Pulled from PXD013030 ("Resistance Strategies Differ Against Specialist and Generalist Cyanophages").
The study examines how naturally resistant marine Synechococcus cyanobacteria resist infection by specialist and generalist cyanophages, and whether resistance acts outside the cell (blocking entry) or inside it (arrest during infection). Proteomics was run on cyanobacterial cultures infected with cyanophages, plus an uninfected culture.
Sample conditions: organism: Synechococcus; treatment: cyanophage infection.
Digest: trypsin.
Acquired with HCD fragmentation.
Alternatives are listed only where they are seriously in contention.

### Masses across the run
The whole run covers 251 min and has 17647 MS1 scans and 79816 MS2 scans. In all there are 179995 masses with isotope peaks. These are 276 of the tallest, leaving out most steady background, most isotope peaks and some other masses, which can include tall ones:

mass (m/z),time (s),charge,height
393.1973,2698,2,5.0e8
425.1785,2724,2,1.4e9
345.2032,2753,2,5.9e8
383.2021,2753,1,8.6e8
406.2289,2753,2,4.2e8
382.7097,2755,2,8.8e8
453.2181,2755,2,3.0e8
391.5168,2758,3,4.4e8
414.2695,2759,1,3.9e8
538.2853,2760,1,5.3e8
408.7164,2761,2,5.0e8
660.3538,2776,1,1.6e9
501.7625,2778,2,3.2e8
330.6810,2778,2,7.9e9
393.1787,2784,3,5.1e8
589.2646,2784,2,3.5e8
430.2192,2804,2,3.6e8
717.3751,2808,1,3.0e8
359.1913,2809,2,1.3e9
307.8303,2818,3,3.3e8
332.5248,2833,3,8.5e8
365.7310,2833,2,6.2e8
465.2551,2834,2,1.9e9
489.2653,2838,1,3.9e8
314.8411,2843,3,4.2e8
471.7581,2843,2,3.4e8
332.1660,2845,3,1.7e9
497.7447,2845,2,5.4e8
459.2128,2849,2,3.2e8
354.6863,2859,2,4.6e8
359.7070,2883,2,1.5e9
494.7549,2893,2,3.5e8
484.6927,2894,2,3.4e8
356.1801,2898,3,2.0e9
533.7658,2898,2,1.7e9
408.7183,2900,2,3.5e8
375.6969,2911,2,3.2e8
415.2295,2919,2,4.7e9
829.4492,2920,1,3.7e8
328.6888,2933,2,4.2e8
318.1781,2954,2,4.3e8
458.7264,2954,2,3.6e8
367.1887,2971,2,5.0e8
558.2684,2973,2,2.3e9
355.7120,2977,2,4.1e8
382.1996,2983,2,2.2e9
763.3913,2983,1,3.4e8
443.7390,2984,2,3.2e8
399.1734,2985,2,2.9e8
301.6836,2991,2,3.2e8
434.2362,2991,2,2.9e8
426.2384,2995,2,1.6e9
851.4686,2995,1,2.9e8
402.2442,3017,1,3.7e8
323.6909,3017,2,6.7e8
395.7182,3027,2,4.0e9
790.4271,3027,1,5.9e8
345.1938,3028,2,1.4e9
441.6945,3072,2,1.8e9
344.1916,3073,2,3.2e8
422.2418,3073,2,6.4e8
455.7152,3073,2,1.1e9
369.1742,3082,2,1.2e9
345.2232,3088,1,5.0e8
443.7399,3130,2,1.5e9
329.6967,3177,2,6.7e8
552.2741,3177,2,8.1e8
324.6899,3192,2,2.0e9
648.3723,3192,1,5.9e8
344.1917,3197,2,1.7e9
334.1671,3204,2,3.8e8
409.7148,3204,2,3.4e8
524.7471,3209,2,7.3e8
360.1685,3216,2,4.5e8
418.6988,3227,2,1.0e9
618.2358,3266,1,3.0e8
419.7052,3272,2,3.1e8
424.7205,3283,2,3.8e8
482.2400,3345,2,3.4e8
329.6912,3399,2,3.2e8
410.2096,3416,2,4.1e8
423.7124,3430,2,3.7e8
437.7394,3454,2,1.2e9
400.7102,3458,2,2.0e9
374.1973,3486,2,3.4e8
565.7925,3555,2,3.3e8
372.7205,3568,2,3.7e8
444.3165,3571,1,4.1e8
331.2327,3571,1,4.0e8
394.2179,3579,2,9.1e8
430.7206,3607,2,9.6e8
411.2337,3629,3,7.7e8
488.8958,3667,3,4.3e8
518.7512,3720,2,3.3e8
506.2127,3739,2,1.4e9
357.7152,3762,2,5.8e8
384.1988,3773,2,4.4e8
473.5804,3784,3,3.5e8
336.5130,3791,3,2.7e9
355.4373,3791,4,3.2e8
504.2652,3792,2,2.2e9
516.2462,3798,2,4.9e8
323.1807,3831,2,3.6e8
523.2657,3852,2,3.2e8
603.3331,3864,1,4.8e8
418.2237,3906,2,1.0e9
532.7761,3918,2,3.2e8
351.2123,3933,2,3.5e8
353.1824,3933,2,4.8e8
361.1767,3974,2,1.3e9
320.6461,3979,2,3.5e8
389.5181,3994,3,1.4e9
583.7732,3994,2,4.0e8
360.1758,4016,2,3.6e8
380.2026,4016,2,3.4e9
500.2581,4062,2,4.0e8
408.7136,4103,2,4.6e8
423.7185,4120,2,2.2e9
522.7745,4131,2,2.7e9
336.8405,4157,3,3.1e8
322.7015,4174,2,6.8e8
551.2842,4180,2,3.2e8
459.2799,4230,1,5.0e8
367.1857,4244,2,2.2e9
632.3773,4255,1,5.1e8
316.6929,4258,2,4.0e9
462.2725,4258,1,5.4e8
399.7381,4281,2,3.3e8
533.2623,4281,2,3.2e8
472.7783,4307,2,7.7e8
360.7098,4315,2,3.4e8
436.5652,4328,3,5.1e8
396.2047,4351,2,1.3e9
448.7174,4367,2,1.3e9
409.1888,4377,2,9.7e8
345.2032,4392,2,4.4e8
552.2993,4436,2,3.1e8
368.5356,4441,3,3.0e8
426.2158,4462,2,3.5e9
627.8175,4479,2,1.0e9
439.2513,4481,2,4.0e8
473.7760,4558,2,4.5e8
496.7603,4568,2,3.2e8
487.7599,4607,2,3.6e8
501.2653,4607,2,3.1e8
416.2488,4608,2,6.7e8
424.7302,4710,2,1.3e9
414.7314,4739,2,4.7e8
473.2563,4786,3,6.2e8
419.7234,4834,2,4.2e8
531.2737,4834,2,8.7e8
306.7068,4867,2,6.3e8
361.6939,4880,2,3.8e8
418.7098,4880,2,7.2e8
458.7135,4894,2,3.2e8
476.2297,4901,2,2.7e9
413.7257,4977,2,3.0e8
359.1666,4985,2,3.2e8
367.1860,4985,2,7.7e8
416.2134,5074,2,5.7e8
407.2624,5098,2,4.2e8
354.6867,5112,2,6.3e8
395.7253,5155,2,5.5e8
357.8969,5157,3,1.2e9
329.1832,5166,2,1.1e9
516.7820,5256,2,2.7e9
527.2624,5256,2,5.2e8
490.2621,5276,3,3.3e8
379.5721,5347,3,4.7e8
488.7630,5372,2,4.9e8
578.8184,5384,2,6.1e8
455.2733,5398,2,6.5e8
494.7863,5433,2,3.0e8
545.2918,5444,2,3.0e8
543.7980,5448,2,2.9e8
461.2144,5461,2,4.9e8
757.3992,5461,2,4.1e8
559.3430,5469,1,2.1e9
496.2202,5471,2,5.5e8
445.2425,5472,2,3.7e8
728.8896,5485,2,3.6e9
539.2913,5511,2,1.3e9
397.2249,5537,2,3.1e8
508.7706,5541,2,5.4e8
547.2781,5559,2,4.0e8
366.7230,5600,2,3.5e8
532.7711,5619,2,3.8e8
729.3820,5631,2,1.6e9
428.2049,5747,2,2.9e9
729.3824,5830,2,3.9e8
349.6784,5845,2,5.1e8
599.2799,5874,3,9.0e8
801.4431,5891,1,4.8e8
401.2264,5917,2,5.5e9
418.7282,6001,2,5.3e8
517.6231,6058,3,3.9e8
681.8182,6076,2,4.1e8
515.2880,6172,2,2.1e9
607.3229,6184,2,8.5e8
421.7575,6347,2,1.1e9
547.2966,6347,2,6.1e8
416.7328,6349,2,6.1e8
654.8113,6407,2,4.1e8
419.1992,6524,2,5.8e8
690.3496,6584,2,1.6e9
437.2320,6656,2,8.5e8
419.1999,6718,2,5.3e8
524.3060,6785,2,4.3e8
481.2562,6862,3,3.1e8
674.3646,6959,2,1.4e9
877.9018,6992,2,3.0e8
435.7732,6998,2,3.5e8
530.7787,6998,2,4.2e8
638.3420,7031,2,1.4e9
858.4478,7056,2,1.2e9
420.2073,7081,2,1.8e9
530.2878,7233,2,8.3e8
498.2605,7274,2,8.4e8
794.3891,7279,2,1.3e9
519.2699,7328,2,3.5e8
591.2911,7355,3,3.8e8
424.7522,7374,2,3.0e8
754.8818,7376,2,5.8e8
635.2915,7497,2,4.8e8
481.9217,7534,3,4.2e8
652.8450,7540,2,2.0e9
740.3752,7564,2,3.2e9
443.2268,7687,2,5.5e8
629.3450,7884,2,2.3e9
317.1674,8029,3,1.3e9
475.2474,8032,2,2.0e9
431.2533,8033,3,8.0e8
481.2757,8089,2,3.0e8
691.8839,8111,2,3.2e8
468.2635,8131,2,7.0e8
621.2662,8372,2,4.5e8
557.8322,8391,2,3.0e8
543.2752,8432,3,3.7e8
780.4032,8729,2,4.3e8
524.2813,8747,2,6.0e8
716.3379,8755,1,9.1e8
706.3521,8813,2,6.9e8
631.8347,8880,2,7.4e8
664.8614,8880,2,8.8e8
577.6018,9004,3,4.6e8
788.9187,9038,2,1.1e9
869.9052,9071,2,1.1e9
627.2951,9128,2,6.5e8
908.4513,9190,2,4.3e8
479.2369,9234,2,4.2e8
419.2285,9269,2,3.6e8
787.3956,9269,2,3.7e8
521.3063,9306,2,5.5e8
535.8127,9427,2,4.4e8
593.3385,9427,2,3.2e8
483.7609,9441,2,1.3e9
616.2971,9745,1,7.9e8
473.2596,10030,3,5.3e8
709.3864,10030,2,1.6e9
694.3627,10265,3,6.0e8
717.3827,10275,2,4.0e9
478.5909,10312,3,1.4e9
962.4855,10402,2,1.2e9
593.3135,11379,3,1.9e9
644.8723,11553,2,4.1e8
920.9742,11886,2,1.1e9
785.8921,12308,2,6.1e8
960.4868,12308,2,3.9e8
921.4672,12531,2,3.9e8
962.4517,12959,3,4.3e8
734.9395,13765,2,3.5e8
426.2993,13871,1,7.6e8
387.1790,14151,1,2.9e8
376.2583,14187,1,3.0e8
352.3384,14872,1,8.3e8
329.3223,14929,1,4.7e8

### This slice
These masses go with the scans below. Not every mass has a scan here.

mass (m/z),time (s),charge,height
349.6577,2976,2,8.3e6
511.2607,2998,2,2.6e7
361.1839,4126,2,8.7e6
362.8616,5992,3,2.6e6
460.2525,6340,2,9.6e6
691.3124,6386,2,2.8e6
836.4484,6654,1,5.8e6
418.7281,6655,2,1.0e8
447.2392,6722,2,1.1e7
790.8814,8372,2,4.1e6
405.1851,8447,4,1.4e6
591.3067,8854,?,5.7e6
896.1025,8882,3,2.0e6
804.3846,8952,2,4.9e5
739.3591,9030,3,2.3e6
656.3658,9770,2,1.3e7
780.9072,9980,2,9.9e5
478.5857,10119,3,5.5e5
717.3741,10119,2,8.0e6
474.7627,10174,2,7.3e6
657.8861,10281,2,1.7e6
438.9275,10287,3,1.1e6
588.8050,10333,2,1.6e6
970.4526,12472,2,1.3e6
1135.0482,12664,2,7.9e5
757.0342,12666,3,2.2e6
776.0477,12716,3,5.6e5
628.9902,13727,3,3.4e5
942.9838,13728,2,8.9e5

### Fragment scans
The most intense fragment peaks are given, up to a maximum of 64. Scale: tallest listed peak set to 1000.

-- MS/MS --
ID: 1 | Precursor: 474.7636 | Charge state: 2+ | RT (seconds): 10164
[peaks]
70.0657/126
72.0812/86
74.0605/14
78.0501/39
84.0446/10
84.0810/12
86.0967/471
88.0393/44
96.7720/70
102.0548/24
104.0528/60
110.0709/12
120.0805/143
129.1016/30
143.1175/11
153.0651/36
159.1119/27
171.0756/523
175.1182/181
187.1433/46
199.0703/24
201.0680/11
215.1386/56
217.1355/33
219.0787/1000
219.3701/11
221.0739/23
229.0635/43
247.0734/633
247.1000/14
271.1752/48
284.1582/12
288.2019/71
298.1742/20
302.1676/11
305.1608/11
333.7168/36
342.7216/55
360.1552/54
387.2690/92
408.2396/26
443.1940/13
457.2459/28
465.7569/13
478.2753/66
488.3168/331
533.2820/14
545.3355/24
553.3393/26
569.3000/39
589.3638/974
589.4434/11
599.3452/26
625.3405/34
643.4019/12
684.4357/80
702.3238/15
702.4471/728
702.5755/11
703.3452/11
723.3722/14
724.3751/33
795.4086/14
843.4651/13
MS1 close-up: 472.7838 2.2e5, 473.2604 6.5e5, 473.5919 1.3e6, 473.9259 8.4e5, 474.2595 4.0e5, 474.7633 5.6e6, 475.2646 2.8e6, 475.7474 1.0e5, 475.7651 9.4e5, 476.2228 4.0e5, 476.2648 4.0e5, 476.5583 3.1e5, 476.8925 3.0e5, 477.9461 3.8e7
Call: DMLTTVLR [very strong]
Fragment assignments:
ion	m/z
a2	219.0787
y5	589.3638
y6	702.4471
b2	247.0734
Imm-L/I	86.0967
y4	488.3168
y1	175.1182
y3	387.2690
Imm-V	72.0812
y6-H2O	684.4357
y2	288.2019
Imm-M	104.0528
int. LT	215.1386
y6-H2O 2+	342.7216
b3	360.1552
y2-NH3	271.1752
int. LT-CO	187.1433
a1	88.0393
b2-H2O	229.0635
y7-H2O 2+	408.2396
Imm-T	74.0605
b4-H2O	443.1940
p-H2O 2+	465.7569
int. TTV-H2O	284.1582
int. TTV	302.1676

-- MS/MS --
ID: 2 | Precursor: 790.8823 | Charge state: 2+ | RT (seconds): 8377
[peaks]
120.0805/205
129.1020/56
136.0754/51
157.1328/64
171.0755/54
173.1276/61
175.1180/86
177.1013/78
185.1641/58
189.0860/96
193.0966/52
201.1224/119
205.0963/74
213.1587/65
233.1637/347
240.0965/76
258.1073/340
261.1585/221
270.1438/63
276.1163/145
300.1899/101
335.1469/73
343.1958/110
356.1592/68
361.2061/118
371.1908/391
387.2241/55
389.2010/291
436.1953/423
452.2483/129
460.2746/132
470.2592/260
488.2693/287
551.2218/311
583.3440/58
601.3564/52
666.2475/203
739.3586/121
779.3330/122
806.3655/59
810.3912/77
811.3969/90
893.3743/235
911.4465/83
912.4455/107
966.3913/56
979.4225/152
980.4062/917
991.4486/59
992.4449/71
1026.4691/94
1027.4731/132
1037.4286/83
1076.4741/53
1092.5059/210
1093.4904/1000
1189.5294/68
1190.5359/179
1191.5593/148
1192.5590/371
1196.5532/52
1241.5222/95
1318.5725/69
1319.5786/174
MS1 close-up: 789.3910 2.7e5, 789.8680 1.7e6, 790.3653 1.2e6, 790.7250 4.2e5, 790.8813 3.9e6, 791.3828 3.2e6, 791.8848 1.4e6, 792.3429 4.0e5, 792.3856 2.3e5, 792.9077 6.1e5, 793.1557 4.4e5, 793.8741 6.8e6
Call: TSSLVISNLDN[Deamidated]TC[Carbamidomethyl]R [very strong]
Fragment assignments:
ion	m/z
y9	1093.4904
y8	980.4062
y3	436.1953
b4-H2O	371.1908
y10	1192.5590
b3-H2O	258.1073
y4	551.2218
b4	389.2010
b5	488.2693
b5-H2O	470.2592
y7	893.3743
y5	666.2475
b3	276.1163
a5	460.2746
y6	779.3330
int. SL	201.1224
a4	361.2061
int. SLV	300.1899
b2	189.0860
y1	175.1180
y2	335.1469
int. LV	213.1587
int. SL-CO	173.1276
b6-H2O	583.3440
int. LV-CO	185.1641
int. SSLV	387.2241
b2-H2O	171.0755
b6	601.3564

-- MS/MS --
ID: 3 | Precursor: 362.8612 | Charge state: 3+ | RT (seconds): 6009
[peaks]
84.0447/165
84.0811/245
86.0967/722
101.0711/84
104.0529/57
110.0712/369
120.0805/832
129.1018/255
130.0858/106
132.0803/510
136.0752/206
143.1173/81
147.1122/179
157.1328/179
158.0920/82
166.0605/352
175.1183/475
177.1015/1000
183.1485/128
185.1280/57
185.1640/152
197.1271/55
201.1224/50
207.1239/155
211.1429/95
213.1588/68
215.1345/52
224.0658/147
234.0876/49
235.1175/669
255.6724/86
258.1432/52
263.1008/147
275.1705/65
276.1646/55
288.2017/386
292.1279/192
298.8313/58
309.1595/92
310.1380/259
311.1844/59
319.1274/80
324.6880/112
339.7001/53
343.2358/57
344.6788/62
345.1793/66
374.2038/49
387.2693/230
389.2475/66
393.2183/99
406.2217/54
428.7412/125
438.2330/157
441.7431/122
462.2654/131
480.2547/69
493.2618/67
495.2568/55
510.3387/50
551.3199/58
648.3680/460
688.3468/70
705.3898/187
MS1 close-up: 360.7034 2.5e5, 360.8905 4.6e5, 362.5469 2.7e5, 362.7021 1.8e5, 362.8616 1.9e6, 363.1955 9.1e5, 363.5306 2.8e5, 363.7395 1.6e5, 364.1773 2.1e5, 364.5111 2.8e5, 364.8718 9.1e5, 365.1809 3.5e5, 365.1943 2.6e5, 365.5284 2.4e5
Call: unassigned

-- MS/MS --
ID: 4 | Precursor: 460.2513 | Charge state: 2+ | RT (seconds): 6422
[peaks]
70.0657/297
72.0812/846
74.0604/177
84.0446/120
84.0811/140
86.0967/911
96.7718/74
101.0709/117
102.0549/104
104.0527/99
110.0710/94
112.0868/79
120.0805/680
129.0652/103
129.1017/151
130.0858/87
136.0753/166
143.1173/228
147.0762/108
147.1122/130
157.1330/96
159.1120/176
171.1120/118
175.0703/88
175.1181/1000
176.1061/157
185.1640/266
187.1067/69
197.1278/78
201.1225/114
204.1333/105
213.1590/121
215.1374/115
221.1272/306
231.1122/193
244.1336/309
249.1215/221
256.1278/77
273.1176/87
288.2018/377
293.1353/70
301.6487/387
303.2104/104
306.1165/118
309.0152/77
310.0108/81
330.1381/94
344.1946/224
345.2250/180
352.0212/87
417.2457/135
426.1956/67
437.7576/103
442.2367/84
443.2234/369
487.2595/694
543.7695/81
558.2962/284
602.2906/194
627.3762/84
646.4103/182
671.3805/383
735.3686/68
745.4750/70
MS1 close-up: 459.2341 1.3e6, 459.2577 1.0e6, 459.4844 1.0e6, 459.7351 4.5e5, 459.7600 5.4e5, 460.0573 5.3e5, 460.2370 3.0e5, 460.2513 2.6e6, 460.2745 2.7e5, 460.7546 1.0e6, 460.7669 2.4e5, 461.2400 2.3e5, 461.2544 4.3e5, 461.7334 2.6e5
Call: FTLAPGASR [strong]
Fragment assignments:
ion	m/z
y1	175.1181
Imm-L/I	86.0967
y5	487.2595
Imm-F	120.0805
y7	671.3805
y5 2+	244.1336
a2	221.1272
Imm-P	70.0657
y6	558.2962
b3-H2O	344.1946
b2	249.1215
b2-H2O	231.1122
Imm-T	74.0604
int. GA-CO	101.0709
int. TL	215.1374
int. GA	129.0652
Imm-R-NH3	112.0868
int. TL-H2O	197.1278

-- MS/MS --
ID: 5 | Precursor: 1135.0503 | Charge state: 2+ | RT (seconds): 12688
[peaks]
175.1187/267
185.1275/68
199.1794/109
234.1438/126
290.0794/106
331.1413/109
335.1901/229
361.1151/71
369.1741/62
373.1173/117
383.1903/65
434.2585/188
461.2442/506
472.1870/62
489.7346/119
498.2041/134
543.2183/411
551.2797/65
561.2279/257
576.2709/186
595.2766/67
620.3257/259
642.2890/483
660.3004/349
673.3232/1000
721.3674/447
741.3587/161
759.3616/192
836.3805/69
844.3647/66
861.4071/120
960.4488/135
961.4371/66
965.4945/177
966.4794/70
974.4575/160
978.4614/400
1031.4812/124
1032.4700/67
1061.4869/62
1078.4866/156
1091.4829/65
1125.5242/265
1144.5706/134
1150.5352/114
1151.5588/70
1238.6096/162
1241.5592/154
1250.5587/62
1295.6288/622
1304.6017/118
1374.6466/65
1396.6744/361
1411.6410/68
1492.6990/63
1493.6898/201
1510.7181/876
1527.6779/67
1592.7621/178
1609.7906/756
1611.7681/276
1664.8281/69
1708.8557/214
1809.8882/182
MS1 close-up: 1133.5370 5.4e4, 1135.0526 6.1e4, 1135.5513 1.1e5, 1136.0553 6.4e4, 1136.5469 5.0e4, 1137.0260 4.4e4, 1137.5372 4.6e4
Call: VAC[Carbamidomethyl]ETVVNTGLC[Carbamidomethyl]MITGEVTSK [very strong]
Fragment assignments:
ion	m/z
y14	1510.7181
y15	1609.7906
y12	1295.6288
b6-H2O	642.2890
y7	721.3674
b5-H2O	543.2183
y13	1396.6744
b6	660.3004
y10	1125.5242
y6	620.3257
b5	561.2279
y3	335.1901
y16	1708.8557
y14-NH3	1493.6898
b7	759.3616
y4	434.2585
y17	1809.8882
y15-NH3	1592.7621
y9	965.4945
y11	1238.6096
b7-H2O	741.3587
b9	974.4575
b11	1144.5706
y2	234.1438
b10	1031.4812
b12	1304.6017
b3	331.1413
int. C[Carbamidomethyl]E	290.0794
int. AC[Carbamidomethyl]E	361.1151
y14-H2O	1492.6990

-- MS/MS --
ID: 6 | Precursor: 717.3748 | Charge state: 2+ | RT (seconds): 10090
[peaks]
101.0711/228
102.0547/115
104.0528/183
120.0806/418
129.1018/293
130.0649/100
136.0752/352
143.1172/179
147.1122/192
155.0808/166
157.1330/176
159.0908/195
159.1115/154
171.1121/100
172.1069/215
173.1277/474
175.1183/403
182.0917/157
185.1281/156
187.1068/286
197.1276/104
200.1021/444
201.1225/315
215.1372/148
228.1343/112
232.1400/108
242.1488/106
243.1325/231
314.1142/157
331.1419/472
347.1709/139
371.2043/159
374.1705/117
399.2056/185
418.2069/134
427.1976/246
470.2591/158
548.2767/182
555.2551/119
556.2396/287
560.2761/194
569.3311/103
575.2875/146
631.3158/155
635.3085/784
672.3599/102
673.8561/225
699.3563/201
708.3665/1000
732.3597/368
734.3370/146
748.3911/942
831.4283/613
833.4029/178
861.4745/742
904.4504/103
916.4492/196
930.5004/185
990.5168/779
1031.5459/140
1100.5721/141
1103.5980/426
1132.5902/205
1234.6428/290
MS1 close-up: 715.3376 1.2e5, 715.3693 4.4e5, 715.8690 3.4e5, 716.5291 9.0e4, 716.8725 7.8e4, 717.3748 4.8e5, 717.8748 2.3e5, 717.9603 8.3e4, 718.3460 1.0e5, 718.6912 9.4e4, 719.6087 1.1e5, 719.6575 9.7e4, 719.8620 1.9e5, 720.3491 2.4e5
Call: QAMLEILSTNTGR [very strong]
Fragment assignments:
ion	m/z
p-H2O 2+	708.3665
y7	748.3911
y6	635.3085
y9	990.5168
y8	861.4745
int. LS-CO	173.1277
b3	331.1419
b2	200.1021
y10	1103.5980
y1	175.1183
int. LS	201.1225
y11	1234.6428
b5-NH3	556.2396
b4-NH3	427.1976
int. LE	243.1325
a1	101.0711
a2	172.1069
Imm-M	104.0528
y5	548.2767
b3-NH3	314.1142
b2-H2O	182.0917
int. LE-CO	215.1372
b5-H2O	555.2551
int. MLE	374.1705
Imm-E	102.0547
y2	232.1400

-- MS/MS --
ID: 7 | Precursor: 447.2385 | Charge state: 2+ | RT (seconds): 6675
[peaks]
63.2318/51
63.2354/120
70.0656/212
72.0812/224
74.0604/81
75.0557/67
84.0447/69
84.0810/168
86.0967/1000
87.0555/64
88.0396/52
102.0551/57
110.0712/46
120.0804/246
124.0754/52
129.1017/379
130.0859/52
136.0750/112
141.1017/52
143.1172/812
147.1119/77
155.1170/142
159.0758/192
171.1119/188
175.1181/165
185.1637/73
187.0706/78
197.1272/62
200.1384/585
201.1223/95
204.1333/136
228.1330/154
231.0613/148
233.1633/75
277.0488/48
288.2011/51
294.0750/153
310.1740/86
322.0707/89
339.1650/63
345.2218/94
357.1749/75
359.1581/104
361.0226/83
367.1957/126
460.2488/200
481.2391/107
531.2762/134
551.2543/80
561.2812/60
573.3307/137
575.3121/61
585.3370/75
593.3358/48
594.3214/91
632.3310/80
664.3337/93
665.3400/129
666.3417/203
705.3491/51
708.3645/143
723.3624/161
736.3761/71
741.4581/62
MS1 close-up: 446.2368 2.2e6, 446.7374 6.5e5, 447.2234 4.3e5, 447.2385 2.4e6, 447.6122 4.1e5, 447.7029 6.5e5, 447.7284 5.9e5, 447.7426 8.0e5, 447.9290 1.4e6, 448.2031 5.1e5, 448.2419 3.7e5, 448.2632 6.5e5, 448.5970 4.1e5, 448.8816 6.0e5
Call: not identified

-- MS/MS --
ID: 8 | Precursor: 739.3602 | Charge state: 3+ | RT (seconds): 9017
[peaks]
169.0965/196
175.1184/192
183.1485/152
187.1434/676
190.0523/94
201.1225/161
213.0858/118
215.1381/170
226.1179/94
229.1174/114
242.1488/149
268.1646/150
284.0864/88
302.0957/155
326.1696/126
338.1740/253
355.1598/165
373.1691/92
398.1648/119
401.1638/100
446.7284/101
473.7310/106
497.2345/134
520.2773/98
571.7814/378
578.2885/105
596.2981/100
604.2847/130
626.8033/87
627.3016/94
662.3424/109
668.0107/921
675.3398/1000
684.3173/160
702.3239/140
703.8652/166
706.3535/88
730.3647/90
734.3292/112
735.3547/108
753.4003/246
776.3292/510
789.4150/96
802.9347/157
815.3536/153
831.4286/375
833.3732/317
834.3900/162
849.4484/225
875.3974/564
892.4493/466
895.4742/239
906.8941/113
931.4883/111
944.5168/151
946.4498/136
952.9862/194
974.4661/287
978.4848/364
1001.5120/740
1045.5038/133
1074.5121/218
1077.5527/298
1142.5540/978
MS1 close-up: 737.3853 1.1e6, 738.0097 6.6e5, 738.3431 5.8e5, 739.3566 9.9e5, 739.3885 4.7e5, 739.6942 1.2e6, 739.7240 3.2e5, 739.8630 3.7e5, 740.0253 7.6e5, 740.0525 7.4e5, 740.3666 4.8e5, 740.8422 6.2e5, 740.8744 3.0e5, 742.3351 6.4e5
Call: PLDSTSTMLQPAVVGDEHYR [very strong]
Fragment assignments:
ion	m/z
y10	1142.5540
y7	875.3974
y6	776.3292
y10 2+	571.7814
b8	833.3732
y8	974.4661
b10	1074.5121
y1	175.1184
b7-H2O	684.3173
int. GDE	302.0957
b8-H2O	815.3536
a2	183.1485
int. PAV	268.1646
b7	702.3239
b9	946.4498
y9	1045.5038
y4	604.2847
b3	326.1696
int. VGDE	401.1638
y11-NH3 2+	627.3016
int. GDE-H2O	284.0864
y11-H2O 2+	626.8033

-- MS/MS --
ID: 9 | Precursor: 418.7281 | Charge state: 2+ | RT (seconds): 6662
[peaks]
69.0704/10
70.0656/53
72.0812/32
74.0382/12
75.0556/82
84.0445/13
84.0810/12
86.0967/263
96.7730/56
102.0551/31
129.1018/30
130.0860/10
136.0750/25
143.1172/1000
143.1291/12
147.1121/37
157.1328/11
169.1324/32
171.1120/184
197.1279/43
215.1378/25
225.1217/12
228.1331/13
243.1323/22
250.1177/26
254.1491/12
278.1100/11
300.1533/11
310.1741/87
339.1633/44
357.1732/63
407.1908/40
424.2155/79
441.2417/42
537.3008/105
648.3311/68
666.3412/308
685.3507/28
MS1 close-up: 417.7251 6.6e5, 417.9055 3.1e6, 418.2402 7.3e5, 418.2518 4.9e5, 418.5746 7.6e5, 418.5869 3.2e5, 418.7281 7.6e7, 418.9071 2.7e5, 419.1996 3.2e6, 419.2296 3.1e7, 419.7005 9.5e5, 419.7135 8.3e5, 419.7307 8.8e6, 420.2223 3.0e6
Call: GIELNYK [very strong]
Fragment assignments:
ion	m/z
a2	143.1172
y5	666.3412
Imm-L/I	86.0967
b2	171.1120
y4	537.3008
y2	310.1741
y3	424.2155
y5-H2O	648.3311
int. ELN	357.1732
int. ELN-H2O	339.1633
y3-NH3	407.1908
y1	147.1121
Imm-E	102.0551
y1-H2O	129.1018
int. NY-CO	250.1177
int. IE-CO	215.1378
Imm-Y	136.0750
int. IE	243.1323
Imm-E-H2O	84.0445
int. LN	228.1331
Imm-K-NH3	84.0810
int. IE-H2O	225.1217
b3	300.1533
int. NY	278.1100
y1-NH3	130.0860

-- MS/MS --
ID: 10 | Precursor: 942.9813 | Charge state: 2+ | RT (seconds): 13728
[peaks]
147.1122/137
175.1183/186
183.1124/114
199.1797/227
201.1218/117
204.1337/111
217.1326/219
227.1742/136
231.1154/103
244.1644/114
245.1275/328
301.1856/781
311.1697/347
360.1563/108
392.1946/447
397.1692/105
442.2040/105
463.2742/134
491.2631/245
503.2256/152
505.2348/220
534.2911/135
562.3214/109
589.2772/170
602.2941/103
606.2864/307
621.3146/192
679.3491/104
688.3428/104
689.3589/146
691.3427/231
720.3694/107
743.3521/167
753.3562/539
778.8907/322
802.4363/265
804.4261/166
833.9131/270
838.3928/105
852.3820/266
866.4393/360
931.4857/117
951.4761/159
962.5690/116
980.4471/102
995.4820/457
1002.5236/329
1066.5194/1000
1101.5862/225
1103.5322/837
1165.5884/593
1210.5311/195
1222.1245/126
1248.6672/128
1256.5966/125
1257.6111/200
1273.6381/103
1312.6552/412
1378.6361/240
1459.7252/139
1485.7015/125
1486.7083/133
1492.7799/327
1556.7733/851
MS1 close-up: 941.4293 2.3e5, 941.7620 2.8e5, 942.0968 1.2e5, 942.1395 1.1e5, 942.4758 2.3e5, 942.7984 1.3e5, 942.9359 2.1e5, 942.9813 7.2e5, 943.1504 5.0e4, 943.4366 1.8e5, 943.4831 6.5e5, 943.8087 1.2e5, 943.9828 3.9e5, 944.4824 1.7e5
Call: LSQPFFVAEIFTGM[Oxidation]PGK [very strong]
Fragment assignments:
ion	m/z
y10	1066.5194
y14	1556.7733
y3	301.1856
y11	1165.5884
y7	753.3562
y9	995.4820
int. PFF	392.1946
y12	1312.6552
y8	866.4393
b3-H2O	311.1697
y10-CH4SO	1002.5236
int. PF	245.1275
y14-CH4SO	1492.7799
y14 2+	778.8907
y6	606.2864
y15-H2O 2+	833.9131
y8-CH4SO	802.4363
int. PFFV	491.2631
int. PFFVAE	691.3427
y11-CH4SO	1101.5862
int. PF-CO	217.1326
y7-CH4SO	689.3589
y13	1459.7252
y1	147.1122
b2	201.1218
y9-CH4SO	931.4857
b2-H2O	183.1124
y2	204.1337
b6	720.3694

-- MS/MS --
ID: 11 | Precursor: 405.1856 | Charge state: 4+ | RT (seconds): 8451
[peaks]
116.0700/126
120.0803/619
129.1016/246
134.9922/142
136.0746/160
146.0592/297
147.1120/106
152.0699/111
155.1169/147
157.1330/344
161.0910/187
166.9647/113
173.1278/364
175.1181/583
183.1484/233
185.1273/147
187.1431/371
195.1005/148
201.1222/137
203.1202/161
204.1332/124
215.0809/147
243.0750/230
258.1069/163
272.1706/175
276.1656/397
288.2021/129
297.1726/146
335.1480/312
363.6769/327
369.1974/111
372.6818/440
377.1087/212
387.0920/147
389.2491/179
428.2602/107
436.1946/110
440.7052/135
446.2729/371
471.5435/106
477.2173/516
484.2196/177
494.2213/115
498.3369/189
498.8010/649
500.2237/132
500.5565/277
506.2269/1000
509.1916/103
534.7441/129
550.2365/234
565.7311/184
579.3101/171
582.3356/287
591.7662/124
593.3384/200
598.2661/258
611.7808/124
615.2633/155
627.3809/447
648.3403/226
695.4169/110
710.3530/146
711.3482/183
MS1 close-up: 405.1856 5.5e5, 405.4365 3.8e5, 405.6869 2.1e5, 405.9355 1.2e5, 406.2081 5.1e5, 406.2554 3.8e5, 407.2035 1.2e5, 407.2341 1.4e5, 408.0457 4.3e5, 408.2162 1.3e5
Call: TSSLVISNLDNTC[Carbamidomethyl]R, carrying a calcium ion in place of two protons (+37.947 Da) at an undetermined site [weak]
Fragment assignments:
ion	m/z
y1	175.1181
y2	335.1480
y4	550.2365
a2	161.0910
y9 2+	565.7311
b3-H2O	258.1069
y10 2+	615.2633
y3	436.1946
y8 2+	509.1916

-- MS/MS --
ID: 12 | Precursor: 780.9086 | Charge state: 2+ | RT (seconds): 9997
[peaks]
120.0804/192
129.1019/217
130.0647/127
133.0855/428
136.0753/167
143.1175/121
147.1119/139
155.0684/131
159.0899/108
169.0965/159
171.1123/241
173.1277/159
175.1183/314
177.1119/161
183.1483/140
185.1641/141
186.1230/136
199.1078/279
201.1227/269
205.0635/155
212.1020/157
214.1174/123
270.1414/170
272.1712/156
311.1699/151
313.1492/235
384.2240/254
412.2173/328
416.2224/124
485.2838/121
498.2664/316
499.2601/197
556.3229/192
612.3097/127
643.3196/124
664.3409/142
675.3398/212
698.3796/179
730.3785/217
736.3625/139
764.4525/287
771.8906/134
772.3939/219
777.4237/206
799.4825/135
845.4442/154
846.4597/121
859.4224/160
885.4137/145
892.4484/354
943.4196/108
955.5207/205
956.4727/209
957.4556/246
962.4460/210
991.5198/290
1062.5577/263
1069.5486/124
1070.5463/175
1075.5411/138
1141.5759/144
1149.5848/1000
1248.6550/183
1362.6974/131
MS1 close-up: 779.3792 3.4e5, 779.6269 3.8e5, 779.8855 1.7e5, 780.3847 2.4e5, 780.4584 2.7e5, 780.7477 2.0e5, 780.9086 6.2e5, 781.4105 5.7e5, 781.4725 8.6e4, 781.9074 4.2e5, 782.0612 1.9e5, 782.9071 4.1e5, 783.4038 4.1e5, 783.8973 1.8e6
Call: TPNVSAVDLTFGPSR [strong]
Fragment assignments:
ion	m/z
y11	1149.5848
y8	892.4484
b4	412.2173
y1	175.1183
y9	991.5198
b2	199.1078
y10	1062.5577
a4	384.2240
a2	171.1123
b3	313.1492
p-NH3 2+	772.3939
y14 2+	730.3785
y7	777.4237
Imm-F	120.0804
y12	1248.6550
int. PNV	311.1699
y6	664.3409
p-H2O 2+	771.8906
y13	1362.6974
y4	416.2224

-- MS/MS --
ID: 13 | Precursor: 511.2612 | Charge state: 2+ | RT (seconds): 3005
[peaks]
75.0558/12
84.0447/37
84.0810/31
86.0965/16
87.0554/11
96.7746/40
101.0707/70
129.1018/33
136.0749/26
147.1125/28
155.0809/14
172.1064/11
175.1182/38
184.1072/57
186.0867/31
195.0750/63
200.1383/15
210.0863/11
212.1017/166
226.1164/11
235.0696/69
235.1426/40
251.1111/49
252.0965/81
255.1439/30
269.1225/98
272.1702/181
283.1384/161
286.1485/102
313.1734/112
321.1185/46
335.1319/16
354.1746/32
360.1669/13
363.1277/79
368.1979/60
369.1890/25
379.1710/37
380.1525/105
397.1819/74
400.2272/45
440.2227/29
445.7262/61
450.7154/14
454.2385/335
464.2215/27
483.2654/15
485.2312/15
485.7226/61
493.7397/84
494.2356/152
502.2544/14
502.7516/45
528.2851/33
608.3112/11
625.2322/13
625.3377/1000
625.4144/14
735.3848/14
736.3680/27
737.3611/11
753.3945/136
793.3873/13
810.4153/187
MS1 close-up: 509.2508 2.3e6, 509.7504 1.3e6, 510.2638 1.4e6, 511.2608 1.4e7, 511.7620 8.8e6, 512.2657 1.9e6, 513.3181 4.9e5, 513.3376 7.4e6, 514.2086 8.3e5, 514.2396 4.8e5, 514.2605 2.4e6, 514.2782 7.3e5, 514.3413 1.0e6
Call: NPGQPQQPR [very strong]
Fragment assignments:
ion	m/z
y5	625.3377
y8 2+	454.2385
y7	810.4153
y2	272.1702
b2	212.1017
int. PGQ	283.1384
b5	494.2356
y6	753.3945
y5 2+	313.1734
b4-NH3	380.1525
b3	269.1225
b3-NH3	252.0965
b4	397.1819
Imm-Q	101.0707
b2-NH3	195.0750
y8-NH3 2+	445.7262
a2	184.1072
b3-H2O	251.1111
p-NH3 2+	502.7516
y3	400.2272
y1	175.1182
Imm-Q-NH3	84.0447
b4-H2O	379.1710
y4	528.2851
int. QPQ	354.1746
int. GQ	186.0867
y2-NH3	255.1439
y6-NH3	736.3680
a4	369.1890
p-H2O 2+	502.2544
int. PG	155.0809
y7-NH3	793.3873
int. QP	226.1164
a1	87.0554
y5-NH3	608.3112

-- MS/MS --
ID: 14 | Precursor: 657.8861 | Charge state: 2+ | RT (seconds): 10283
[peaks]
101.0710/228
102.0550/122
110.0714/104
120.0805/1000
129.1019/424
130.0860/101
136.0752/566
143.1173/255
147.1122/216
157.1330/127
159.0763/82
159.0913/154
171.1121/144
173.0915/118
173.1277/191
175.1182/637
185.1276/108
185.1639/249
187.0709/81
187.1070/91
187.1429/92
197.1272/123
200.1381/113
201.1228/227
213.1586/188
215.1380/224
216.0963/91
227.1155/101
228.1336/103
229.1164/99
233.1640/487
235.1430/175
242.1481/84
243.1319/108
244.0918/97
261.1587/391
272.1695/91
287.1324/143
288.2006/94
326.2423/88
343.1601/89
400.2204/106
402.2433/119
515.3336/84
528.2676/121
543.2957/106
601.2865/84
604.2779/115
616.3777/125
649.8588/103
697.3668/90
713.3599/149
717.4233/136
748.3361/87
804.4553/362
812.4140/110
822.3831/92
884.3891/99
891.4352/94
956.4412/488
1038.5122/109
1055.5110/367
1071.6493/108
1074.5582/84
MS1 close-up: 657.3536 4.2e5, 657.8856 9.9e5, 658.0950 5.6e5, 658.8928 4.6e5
Call: SRVEEVLTILR [moderate]
Fragment assignments:
ion	m/z
y1	175.1182
Imm-E	102.0550
y9	1071.6493
b2-NH3	227.1155
y2	288.2006
b5	601.2865

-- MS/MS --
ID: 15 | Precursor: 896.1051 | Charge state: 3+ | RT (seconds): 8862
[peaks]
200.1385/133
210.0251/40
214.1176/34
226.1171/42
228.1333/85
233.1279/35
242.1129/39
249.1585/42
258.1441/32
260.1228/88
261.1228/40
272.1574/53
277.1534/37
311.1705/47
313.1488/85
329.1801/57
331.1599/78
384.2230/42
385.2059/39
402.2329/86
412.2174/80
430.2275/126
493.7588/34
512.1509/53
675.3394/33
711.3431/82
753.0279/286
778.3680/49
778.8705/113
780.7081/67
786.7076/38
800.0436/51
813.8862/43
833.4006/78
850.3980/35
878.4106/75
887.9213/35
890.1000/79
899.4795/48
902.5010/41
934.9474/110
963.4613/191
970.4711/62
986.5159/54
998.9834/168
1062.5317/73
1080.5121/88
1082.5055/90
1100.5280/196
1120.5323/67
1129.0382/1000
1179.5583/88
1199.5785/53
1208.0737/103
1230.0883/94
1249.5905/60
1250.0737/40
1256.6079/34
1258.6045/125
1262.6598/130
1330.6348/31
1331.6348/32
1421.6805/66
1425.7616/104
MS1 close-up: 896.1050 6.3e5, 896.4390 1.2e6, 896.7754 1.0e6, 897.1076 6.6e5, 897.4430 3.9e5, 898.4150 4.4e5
Call: AVTGTPYAGLENAGQH[Carbamidomethyl]C[Carbamidomethyl]GTSAVQAIR [moderate]
Fragment assignments:
ion	m/z
y21 2+	1129.0382
y18 2+	963.4613
y19 2+	998.9834
int. VQ-CO	200.1385
b5	430.2275
y24 2+	1258.6045
y17 2+	934.9474
y23 2+	1208.0737
int. TGT	260.1228
y20 2+	1080.5121
y22 2+	1179.5583
a5	402.2329
int. VQ	228.1333
b5-H2O	412.2174
p-H2O 3+	890.1000
y16 2+	878.4106
y10	1062.5317
y21-NH3 2+	1120.5323
y24-H2O 2+	1249.5905
b4	329.1801
b3	272.1574
b4-H2O	311.1705
y15 2+	813.8862
y9	902.5010
int. PY	261.1228
y24-NH3 2+	1250.0737
int. TGT-H2O	242.1129
int. PY-CO	233.1279
y11	1256.6079
int. VTG	258.1441

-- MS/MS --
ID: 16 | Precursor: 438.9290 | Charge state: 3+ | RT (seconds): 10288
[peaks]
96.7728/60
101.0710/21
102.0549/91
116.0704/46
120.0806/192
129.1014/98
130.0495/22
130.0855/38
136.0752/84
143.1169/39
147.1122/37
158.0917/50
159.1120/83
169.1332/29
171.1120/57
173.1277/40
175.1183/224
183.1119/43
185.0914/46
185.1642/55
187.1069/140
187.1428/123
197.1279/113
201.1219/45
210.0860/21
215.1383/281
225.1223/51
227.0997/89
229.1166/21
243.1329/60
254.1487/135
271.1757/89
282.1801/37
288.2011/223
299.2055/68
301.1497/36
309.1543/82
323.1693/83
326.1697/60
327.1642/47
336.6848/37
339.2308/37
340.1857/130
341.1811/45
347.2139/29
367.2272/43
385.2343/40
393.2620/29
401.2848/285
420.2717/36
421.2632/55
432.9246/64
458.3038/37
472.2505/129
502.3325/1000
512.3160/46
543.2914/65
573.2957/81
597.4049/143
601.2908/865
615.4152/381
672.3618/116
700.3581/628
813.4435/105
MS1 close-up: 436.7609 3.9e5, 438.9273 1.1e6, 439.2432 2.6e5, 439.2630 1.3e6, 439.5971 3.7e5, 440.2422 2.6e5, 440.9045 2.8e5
Call: SRVEEVLTILR [very strong]
Fragment assignments:
ion	m/z
y4	502.3325
b5	601.2908
b6	700.3581
y5	615.4152
y3	401.2848
int. LT	215.1383
y1	175.1183
y2	288.2011
y5-H2O	597.4049
b4	472.2505
int. LT-CO	187.1428
a6	672.3618
int. LT-H2O	197.1279
b7	813.4435
Imm-E	102.0549
y2-NH3	271.1757
a5	573.2957
y5-H2O 2+	299.2055
p-H2O 3+	432.9246
y1-NH3	158.0917
int. VE-CO	201.1219
b5 2+	301.1497
int. VE	229.1166

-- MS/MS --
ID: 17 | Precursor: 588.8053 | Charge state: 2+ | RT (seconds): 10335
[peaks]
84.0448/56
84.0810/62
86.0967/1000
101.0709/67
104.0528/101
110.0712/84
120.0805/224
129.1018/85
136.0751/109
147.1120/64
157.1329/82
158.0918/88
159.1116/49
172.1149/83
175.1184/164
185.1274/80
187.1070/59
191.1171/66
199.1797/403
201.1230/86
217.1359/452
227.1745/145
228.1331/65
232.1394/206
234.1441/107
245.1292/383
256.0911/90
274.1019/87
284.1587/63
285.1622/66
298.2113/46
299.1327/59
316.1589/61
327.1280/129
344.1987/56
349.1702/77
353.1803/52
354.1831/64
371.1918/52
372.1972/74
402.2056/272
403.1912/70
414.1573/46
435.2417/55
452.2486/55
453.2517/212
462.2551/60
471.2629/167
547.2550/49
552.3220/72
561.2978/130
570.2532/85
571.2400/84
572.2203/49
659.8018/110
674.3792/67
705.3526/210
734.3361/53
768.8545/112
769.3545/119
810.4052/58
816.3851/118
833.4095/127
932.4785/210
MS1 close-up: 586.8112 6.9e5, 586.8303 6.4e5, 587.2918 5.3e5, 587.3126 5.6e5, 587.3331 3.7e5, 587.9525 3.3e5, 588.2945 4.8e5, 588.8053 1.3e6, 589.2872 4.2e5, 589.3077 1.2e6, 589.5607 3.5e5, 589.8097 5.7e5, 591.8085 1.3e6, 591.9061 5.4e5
Call: MLVQGWLDSK [very strong]
Fragment assignments:
ion	m/z
Imm-L/I	86.0967
a2	217.1359
b2	245.1292
y6	705.3526
y8	932.4785
y7	833.4095
y7-NH3	816.3851
y2	234.1441
Imm-M	104.0528
y1-H2O	129.1018
y3	349.1702
Imm-Q	101.0709
y1	147.1120
Imm-K-NH3	84.0810
y5-NH3 2+	316.1589
y4	462.2551
b3	344.1987
Imm-Q-NH3	84.0448
y6 2+	353.1803

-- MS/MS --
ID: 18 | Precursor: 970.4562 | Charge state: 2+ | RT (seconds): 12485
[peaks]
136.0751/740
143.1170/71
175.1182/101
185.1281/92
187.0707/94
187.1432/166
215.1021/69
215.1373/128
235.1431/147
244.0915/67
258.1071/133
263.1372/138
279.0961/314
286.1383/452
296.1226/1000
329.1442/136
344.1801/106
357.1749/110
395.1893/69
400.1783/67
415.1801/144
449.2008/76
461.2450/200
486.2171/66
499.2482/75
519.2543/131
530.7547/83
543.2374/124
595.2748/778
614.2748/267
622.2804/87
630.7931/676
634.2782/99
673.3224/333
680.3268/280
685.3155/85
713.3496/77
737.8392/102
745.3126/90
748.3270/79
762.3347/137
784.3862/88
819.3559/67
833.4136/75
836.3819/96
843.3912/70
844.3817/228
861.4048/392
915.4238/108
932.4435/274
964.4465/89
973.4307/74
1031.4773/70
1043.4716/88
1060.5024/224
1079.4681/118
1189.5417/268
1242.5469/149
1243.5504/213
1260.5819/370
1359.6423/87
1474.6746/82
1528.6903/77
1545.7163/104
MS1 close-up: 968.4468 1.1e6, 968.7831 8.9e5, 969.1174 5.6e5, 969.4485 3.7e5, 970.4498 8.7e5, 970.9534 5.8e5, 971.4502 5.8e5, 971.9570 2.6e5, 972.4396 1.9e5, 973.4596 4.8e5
Call: LAGNYDQVAQEAVDAVYN [very strong]
Fragment assignments:
ion	m/z
y2	296.1226
Imm-Y	136.0751
int. AVD	286.1383
b8	861.4048
b12	1260.5819
y2-NH3	279.0961
y6	680.3268
b9	932.4435
b11	1189.5417
b8-NH3	844.3817
b10	1060.5024
b12-NH3	1243.5504
int. VY-CO	235.1431
int. EAVD	415.1801
int. VY	263.1372
b7	762.3347
int. AQE	329.1442
int. QE	258.1071
b5	519.2543
int. AVDA	357.1749
b9-NH3	915.4238
b15	1545.7163
b6	634.2782
int. DA	187.0707
b2	185.1281
b7-NH3	745.3126
b10-NH3	1043.4716
b13	1359.6423
b14	1474.6746
b15-NH3	1528.6903
y4-NH3	449.2008
a8	833.4136
b8-H2O	843.3912
y3	395.1893
int. VD	215.1021
int. AQEA	400.1783
int. DQ	244.0915

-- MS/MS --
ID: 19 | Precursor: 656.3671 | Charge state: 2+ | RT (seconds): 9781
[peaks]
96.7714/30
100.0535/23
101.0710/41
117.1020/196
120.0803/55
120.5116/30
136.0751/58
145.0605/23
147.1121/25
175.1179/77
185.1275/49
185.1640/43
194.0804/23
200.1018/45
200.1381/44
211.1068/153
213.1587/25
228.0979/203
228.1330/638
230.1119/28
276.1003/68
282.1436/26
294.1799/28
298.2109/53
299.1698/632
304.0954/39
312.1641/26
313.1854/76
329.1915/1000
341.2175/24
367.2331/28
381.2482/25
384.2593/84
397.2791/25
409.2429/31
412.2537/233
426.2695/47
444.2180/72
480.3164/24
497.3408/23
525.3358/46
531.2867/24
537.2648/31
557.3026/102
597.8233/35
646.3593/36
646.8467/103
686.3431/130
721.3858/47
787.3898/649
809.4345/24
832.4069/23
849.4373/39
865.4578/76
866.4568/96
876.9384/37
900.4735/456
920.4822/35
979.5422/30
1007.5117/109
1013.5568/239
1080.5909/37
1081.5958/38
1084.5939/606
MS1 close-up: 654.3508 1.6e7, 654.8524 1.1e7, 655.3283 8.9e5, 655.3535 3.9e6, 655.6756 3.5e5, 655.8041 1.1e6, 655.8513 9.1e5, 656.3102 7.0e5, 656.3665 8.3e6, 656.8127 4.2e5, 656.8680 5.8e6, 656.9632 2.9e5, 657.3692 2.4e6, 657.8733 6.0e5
Call: VQALITELDPGR [very strong]
Fragment assignments:
ion	m/z
y3	329.1915
y7	787.3898
b2	228.1330
b3	299.1698
y10	1084.5939
y8	900.4735
y9	1013.5568
b4	412.2537
b2-NH3	211.1068
y6	686.3431
y5	557.3026
a4	384.2593
y1	175.1179
int. QAL	313.1854
y4	444.2180
int. ALI	298.2109
int. AL	185.1275
int. QALI	426.2695
b5	525.3358
int. QA	200.1018
a2	200.1381
Imm-Q	101.0710
b10 iso1	1081.5958
b10	1080.5909
y11-H2O 2+	597.8233
b3-NH3	282.1436
y3-NH3	312.1641
a5	497.3408

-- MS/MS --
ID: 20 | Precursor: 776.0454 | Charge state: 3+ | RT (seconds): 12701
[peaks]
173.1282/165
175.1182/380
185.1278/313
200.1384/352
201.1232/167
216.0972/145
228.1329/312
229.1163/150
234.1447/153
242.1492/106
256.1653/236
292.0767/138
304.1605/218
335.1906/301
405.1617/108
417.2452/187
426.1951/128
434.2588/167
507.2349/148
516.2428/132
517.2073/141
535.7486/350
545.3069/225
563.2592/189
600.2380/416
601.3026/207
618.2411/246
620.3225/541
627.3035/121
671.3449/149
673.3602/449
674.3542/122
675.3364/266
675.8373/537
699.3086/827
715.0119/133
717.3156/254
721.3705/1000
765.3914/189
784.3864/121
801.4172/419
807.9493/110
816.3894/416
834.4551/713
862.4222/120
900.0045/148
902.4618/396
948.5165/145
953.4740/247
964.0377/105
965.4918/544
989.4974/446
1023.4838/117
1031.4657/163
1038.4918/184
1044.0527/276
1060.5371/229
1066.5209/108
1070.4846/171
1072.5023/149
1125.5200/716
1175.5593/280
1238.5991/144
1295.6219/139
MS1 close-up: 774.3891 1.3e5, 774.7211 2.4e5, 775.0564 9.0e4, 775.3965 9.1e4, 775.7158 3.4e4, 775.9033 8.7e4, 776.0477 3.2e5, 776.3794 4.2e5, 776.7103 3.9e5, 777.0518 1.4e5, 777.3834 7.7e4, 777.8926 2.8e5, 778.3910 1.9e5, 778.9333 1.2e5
Call: [Carbamidomethyl]-VAC[Carbamidomethyl]ETVVNTGLC[Carbamidomethyl]MITGEVTSK [very weak]
Fragment assignments:
ion	m/z
y7	721.3705
b6-H2O	699.3086
y10	1125.5200
y8	834.4551
y9	965.4918
y6	620.3225
b5-H2O	600.2380
b7	816.3894
a2	200.1384
b2	228.1329
y3	335.1906
b6	717.3156
b5	618.2411
y10 2+	563.2592
b10-H2O	1070.4846
int. TV	201.1232
y4	434.2588
int. TV-CO	173.1282
b9	1031.4657
y2	234.1447
int. EV	229.1163
int. NT	216.0972
y11	1238.5991
b4	517.2073
y12	1295.6219
int. C[Carbamidomethyl]M	292.0767
int. LC[Carbamidomethyl]M	405.1617

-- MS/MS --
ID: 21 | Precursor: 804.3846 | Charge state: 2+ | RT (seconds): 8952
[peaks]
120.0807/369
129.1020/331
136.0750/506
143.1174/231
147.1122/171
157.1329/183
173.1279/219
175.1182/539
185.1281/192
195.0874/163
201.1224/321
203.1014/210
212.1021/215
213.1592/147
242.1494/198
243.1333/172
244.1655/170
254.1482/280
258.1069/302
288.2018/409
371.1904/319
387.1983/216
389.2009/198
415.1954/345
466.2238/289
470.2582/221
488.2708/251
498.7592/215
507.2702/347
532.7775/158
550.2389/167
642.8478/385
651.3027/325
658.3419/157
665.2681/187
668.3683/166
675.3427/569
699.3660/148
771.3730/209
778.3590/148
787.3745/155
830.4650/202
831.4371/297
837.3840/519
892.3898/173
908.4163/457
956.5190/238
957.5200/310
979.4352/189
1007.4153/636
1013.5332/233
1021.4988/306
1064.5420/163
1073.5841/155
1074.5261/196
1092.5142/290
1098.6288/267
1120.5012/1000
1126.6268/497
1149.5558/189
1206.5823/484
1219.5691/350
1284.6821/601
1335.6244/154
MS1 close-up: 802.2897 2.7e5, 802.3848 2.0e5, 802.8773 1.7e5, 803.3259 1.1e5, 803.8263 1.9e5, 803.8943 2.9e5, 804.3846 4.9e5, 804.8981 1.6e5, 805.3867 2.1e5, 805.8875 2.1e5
Relative to scan 2, the neutral mass is about 27.00 Da heavier. Shared peaks include that scan's b4, b5 and y1. Shifted by that mass: scan 2's y8 to 1007.4153, y9 to 1120.5012, y10 to 1219.5691.
Call: TSSLVIS[Formyl]NLDNTC[Carbamidomethyl]R [strong]
Fragment assignments:
ion	m/z
y9	1120.5012
y8	1007.4153
y1	175.1182
y10	1219.5691
b4-H2O	371.1904
b3-H2O	258.1069
b5	488.2708
b5-H2O	470.2582
b4	389.2009
y5	665.2681
y7	892.3898
y4	550.2389

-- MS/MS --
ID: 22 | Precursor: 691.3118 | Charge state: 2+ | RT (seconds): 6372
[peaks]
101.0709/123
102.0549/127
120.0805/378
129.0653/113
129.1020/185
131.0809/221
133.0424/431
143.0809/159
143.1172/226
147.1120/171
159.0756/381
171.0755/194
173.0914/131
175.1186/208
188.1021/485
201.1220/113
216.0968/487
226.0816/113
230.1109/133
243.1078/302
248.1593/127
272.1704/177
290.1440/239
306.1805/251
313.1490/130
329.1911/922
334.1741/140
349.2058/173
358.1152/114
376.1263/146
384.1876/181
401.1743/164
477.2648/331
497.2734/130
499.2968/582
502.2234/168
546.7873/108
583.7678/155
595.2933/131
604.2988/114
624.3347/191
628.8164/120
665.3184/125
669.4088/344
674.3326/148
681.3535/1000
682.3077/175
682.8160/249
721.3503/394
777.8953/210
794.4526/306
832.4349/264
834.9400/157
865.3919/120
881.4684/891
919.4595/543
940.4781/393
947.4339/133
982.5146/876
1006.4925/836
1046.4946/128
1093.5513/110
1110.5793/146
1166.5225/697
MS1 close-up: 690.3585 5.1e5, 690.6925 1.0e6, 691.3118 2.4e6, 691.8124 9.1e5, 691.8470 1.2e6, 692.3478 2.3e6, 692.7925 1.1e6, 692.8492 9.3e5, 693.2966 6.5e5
Call: NTC[Carbamidomethyl]SSM[Dioxidation]GLGIGPR [strong]
Fragment assignments:
ion	m/z
y3	329.1911
y10	1006.4925
y11	1166.5225
y5	499.2968
y9	919.4595
b2	216.0968
a2	188.1021
Imm-C(cam)	133.0424
y8	832.4349
y1	175.1186
y2	272.1704
p-H2O 2+	682.3077
y11 2+	583.7678
b3	376.1263
b3-H2O	358.1152

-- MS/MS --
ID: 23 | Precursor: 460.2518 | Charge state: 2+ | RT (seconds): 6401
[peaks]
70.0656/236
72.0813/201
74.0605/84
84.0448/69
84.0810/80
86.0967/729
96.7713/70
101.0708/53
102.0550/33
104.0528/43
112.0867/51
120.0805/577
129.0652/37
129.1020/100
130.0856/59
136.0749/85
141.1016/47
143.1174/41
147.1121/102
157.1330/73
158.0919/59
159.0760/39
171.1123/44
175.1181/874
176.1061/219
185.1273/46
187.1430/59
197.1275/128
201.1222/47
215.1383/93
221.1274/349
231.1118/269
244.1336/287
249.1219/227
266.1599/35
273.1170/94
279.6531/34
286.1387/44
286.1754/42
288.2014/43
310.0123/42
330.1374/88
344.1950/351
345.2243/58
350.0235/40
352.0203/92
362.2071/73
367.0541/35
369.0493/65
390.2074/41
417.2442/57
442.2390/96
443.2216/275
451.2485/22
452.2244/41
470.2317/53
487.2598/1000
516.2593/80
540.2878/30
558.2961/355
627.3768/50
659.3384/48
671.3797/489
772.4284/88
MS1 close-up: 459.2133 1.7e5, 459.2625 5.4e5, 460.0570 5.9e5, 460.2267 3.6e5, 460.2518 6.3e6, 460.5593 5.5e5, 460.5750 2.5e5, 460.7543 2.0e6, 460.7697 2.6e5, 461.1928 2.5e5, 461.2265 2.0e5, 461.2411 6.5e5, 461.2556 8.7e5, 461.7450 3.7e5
Same precursor as scan 4 and at about the same time. Recurring here: scan 4's b2, y1, y5, y5 2+, y6 and y7.
Call: FTLAPGASR [very strong]
Fragment assignments:
ion	m/z
y5	487.2598
y1	175.1181
Imm-L/I	86.0967
Imm-F	120.0805
y7	671.3797
y6	558.2961
b3-H2O	344.1950
a2	221.1274
y5 2+	244.1336
b2-H2O	231.1118
Imm-P	70.0656
b2	249.1219
int. TL-H2O	197.1275
int. TL	215.1383
y8	772.4284
Imm-T	74.0605
int. LA-CO	157.1330
b3	362.2071
int. TL-CO	187.1430
y1-NH3	158.0919
y5-NH3	470.2317
int. GA-CO	101.0708
Imm-R-NH3	112.0867
int. LA	185.1273
int. TLA	286.1754
y4	390.2074
int. AS	159.0760
int. GA	129.0652
y6 2+	279.6531
y6-H2O	540.2878
p-H2O 2+	451.2485

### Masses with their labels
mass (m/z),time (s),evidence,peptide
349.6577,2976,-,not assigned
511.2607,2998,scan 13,NPGQPQQPR
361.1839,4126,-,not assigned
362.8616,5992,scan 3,not assigned
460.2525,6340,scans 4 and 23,FTLAPGASR
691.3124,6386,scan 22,NTC[Carbamidomethyl]SSM[Dioxidation]GLGIGPR
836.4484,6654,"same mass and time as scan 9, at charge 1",GIELNYK
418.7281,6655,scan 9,GIELNYK
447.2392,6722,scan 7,not assigned
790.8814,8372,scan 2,TSSLVISNLDN[Deamidated]TC[Carbamidomethyl]R
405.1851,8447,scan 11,"TSSLVISNLDNTC[Carbamidomethyl]R and a calcium ion in place of two protons (+37.947 Da), position not fixed by the fragments (only a guess)"
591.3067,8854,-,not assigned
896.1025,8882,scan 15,AVTGTPYAGLENAGQH[Carbamidomethyl]C[Carbamidomethyl]GTSAVQAIR (uncertain)
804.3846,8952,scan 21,TSSLVIS[Formyl]NLDNTC[Carbamidomethyl]R
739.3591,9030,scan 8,PLDSTSTMLQPAVVGDEHYR
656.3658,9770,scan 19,VQALITELDPGR
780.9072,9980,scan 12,TPNVSAVDLTFGPSR
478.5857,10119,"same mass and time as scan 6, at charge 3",QAMLEILSTNTGR
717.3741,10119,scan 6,QAMLEILSTNTGR
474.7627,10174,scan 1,DMLTTVLR
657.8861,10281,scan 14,SRVEEVLTILR (uncertain)
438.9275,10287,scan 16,SRVEEVLTILR
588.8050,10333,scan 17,MLVQGWLDSK
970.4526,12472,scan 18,LAGNYDQVAQEAVDAVYN
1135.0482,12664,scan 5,VAC[Carbamidomethyl]ETVVNTGLC[Carbamidomethyl]MITGEVTSK
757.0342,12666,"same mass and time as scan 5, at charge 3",VAC[Carbamidomethyl]ETVVNTGLC[Carbamidomethyl]MITGEVTSK
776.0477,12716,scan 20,[Carbamidomethyl]-VAC[Carbamidomethyl]ETVVNTGLC[Carbamidomethyl]MITGEVTSK (only a guess)
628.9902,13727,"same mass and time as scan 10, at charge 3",LSQPFFVAEIFTGM[Oxidation]PGK
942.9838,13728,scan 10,LSQPFFVAEIFTGM[Oxidation]PGK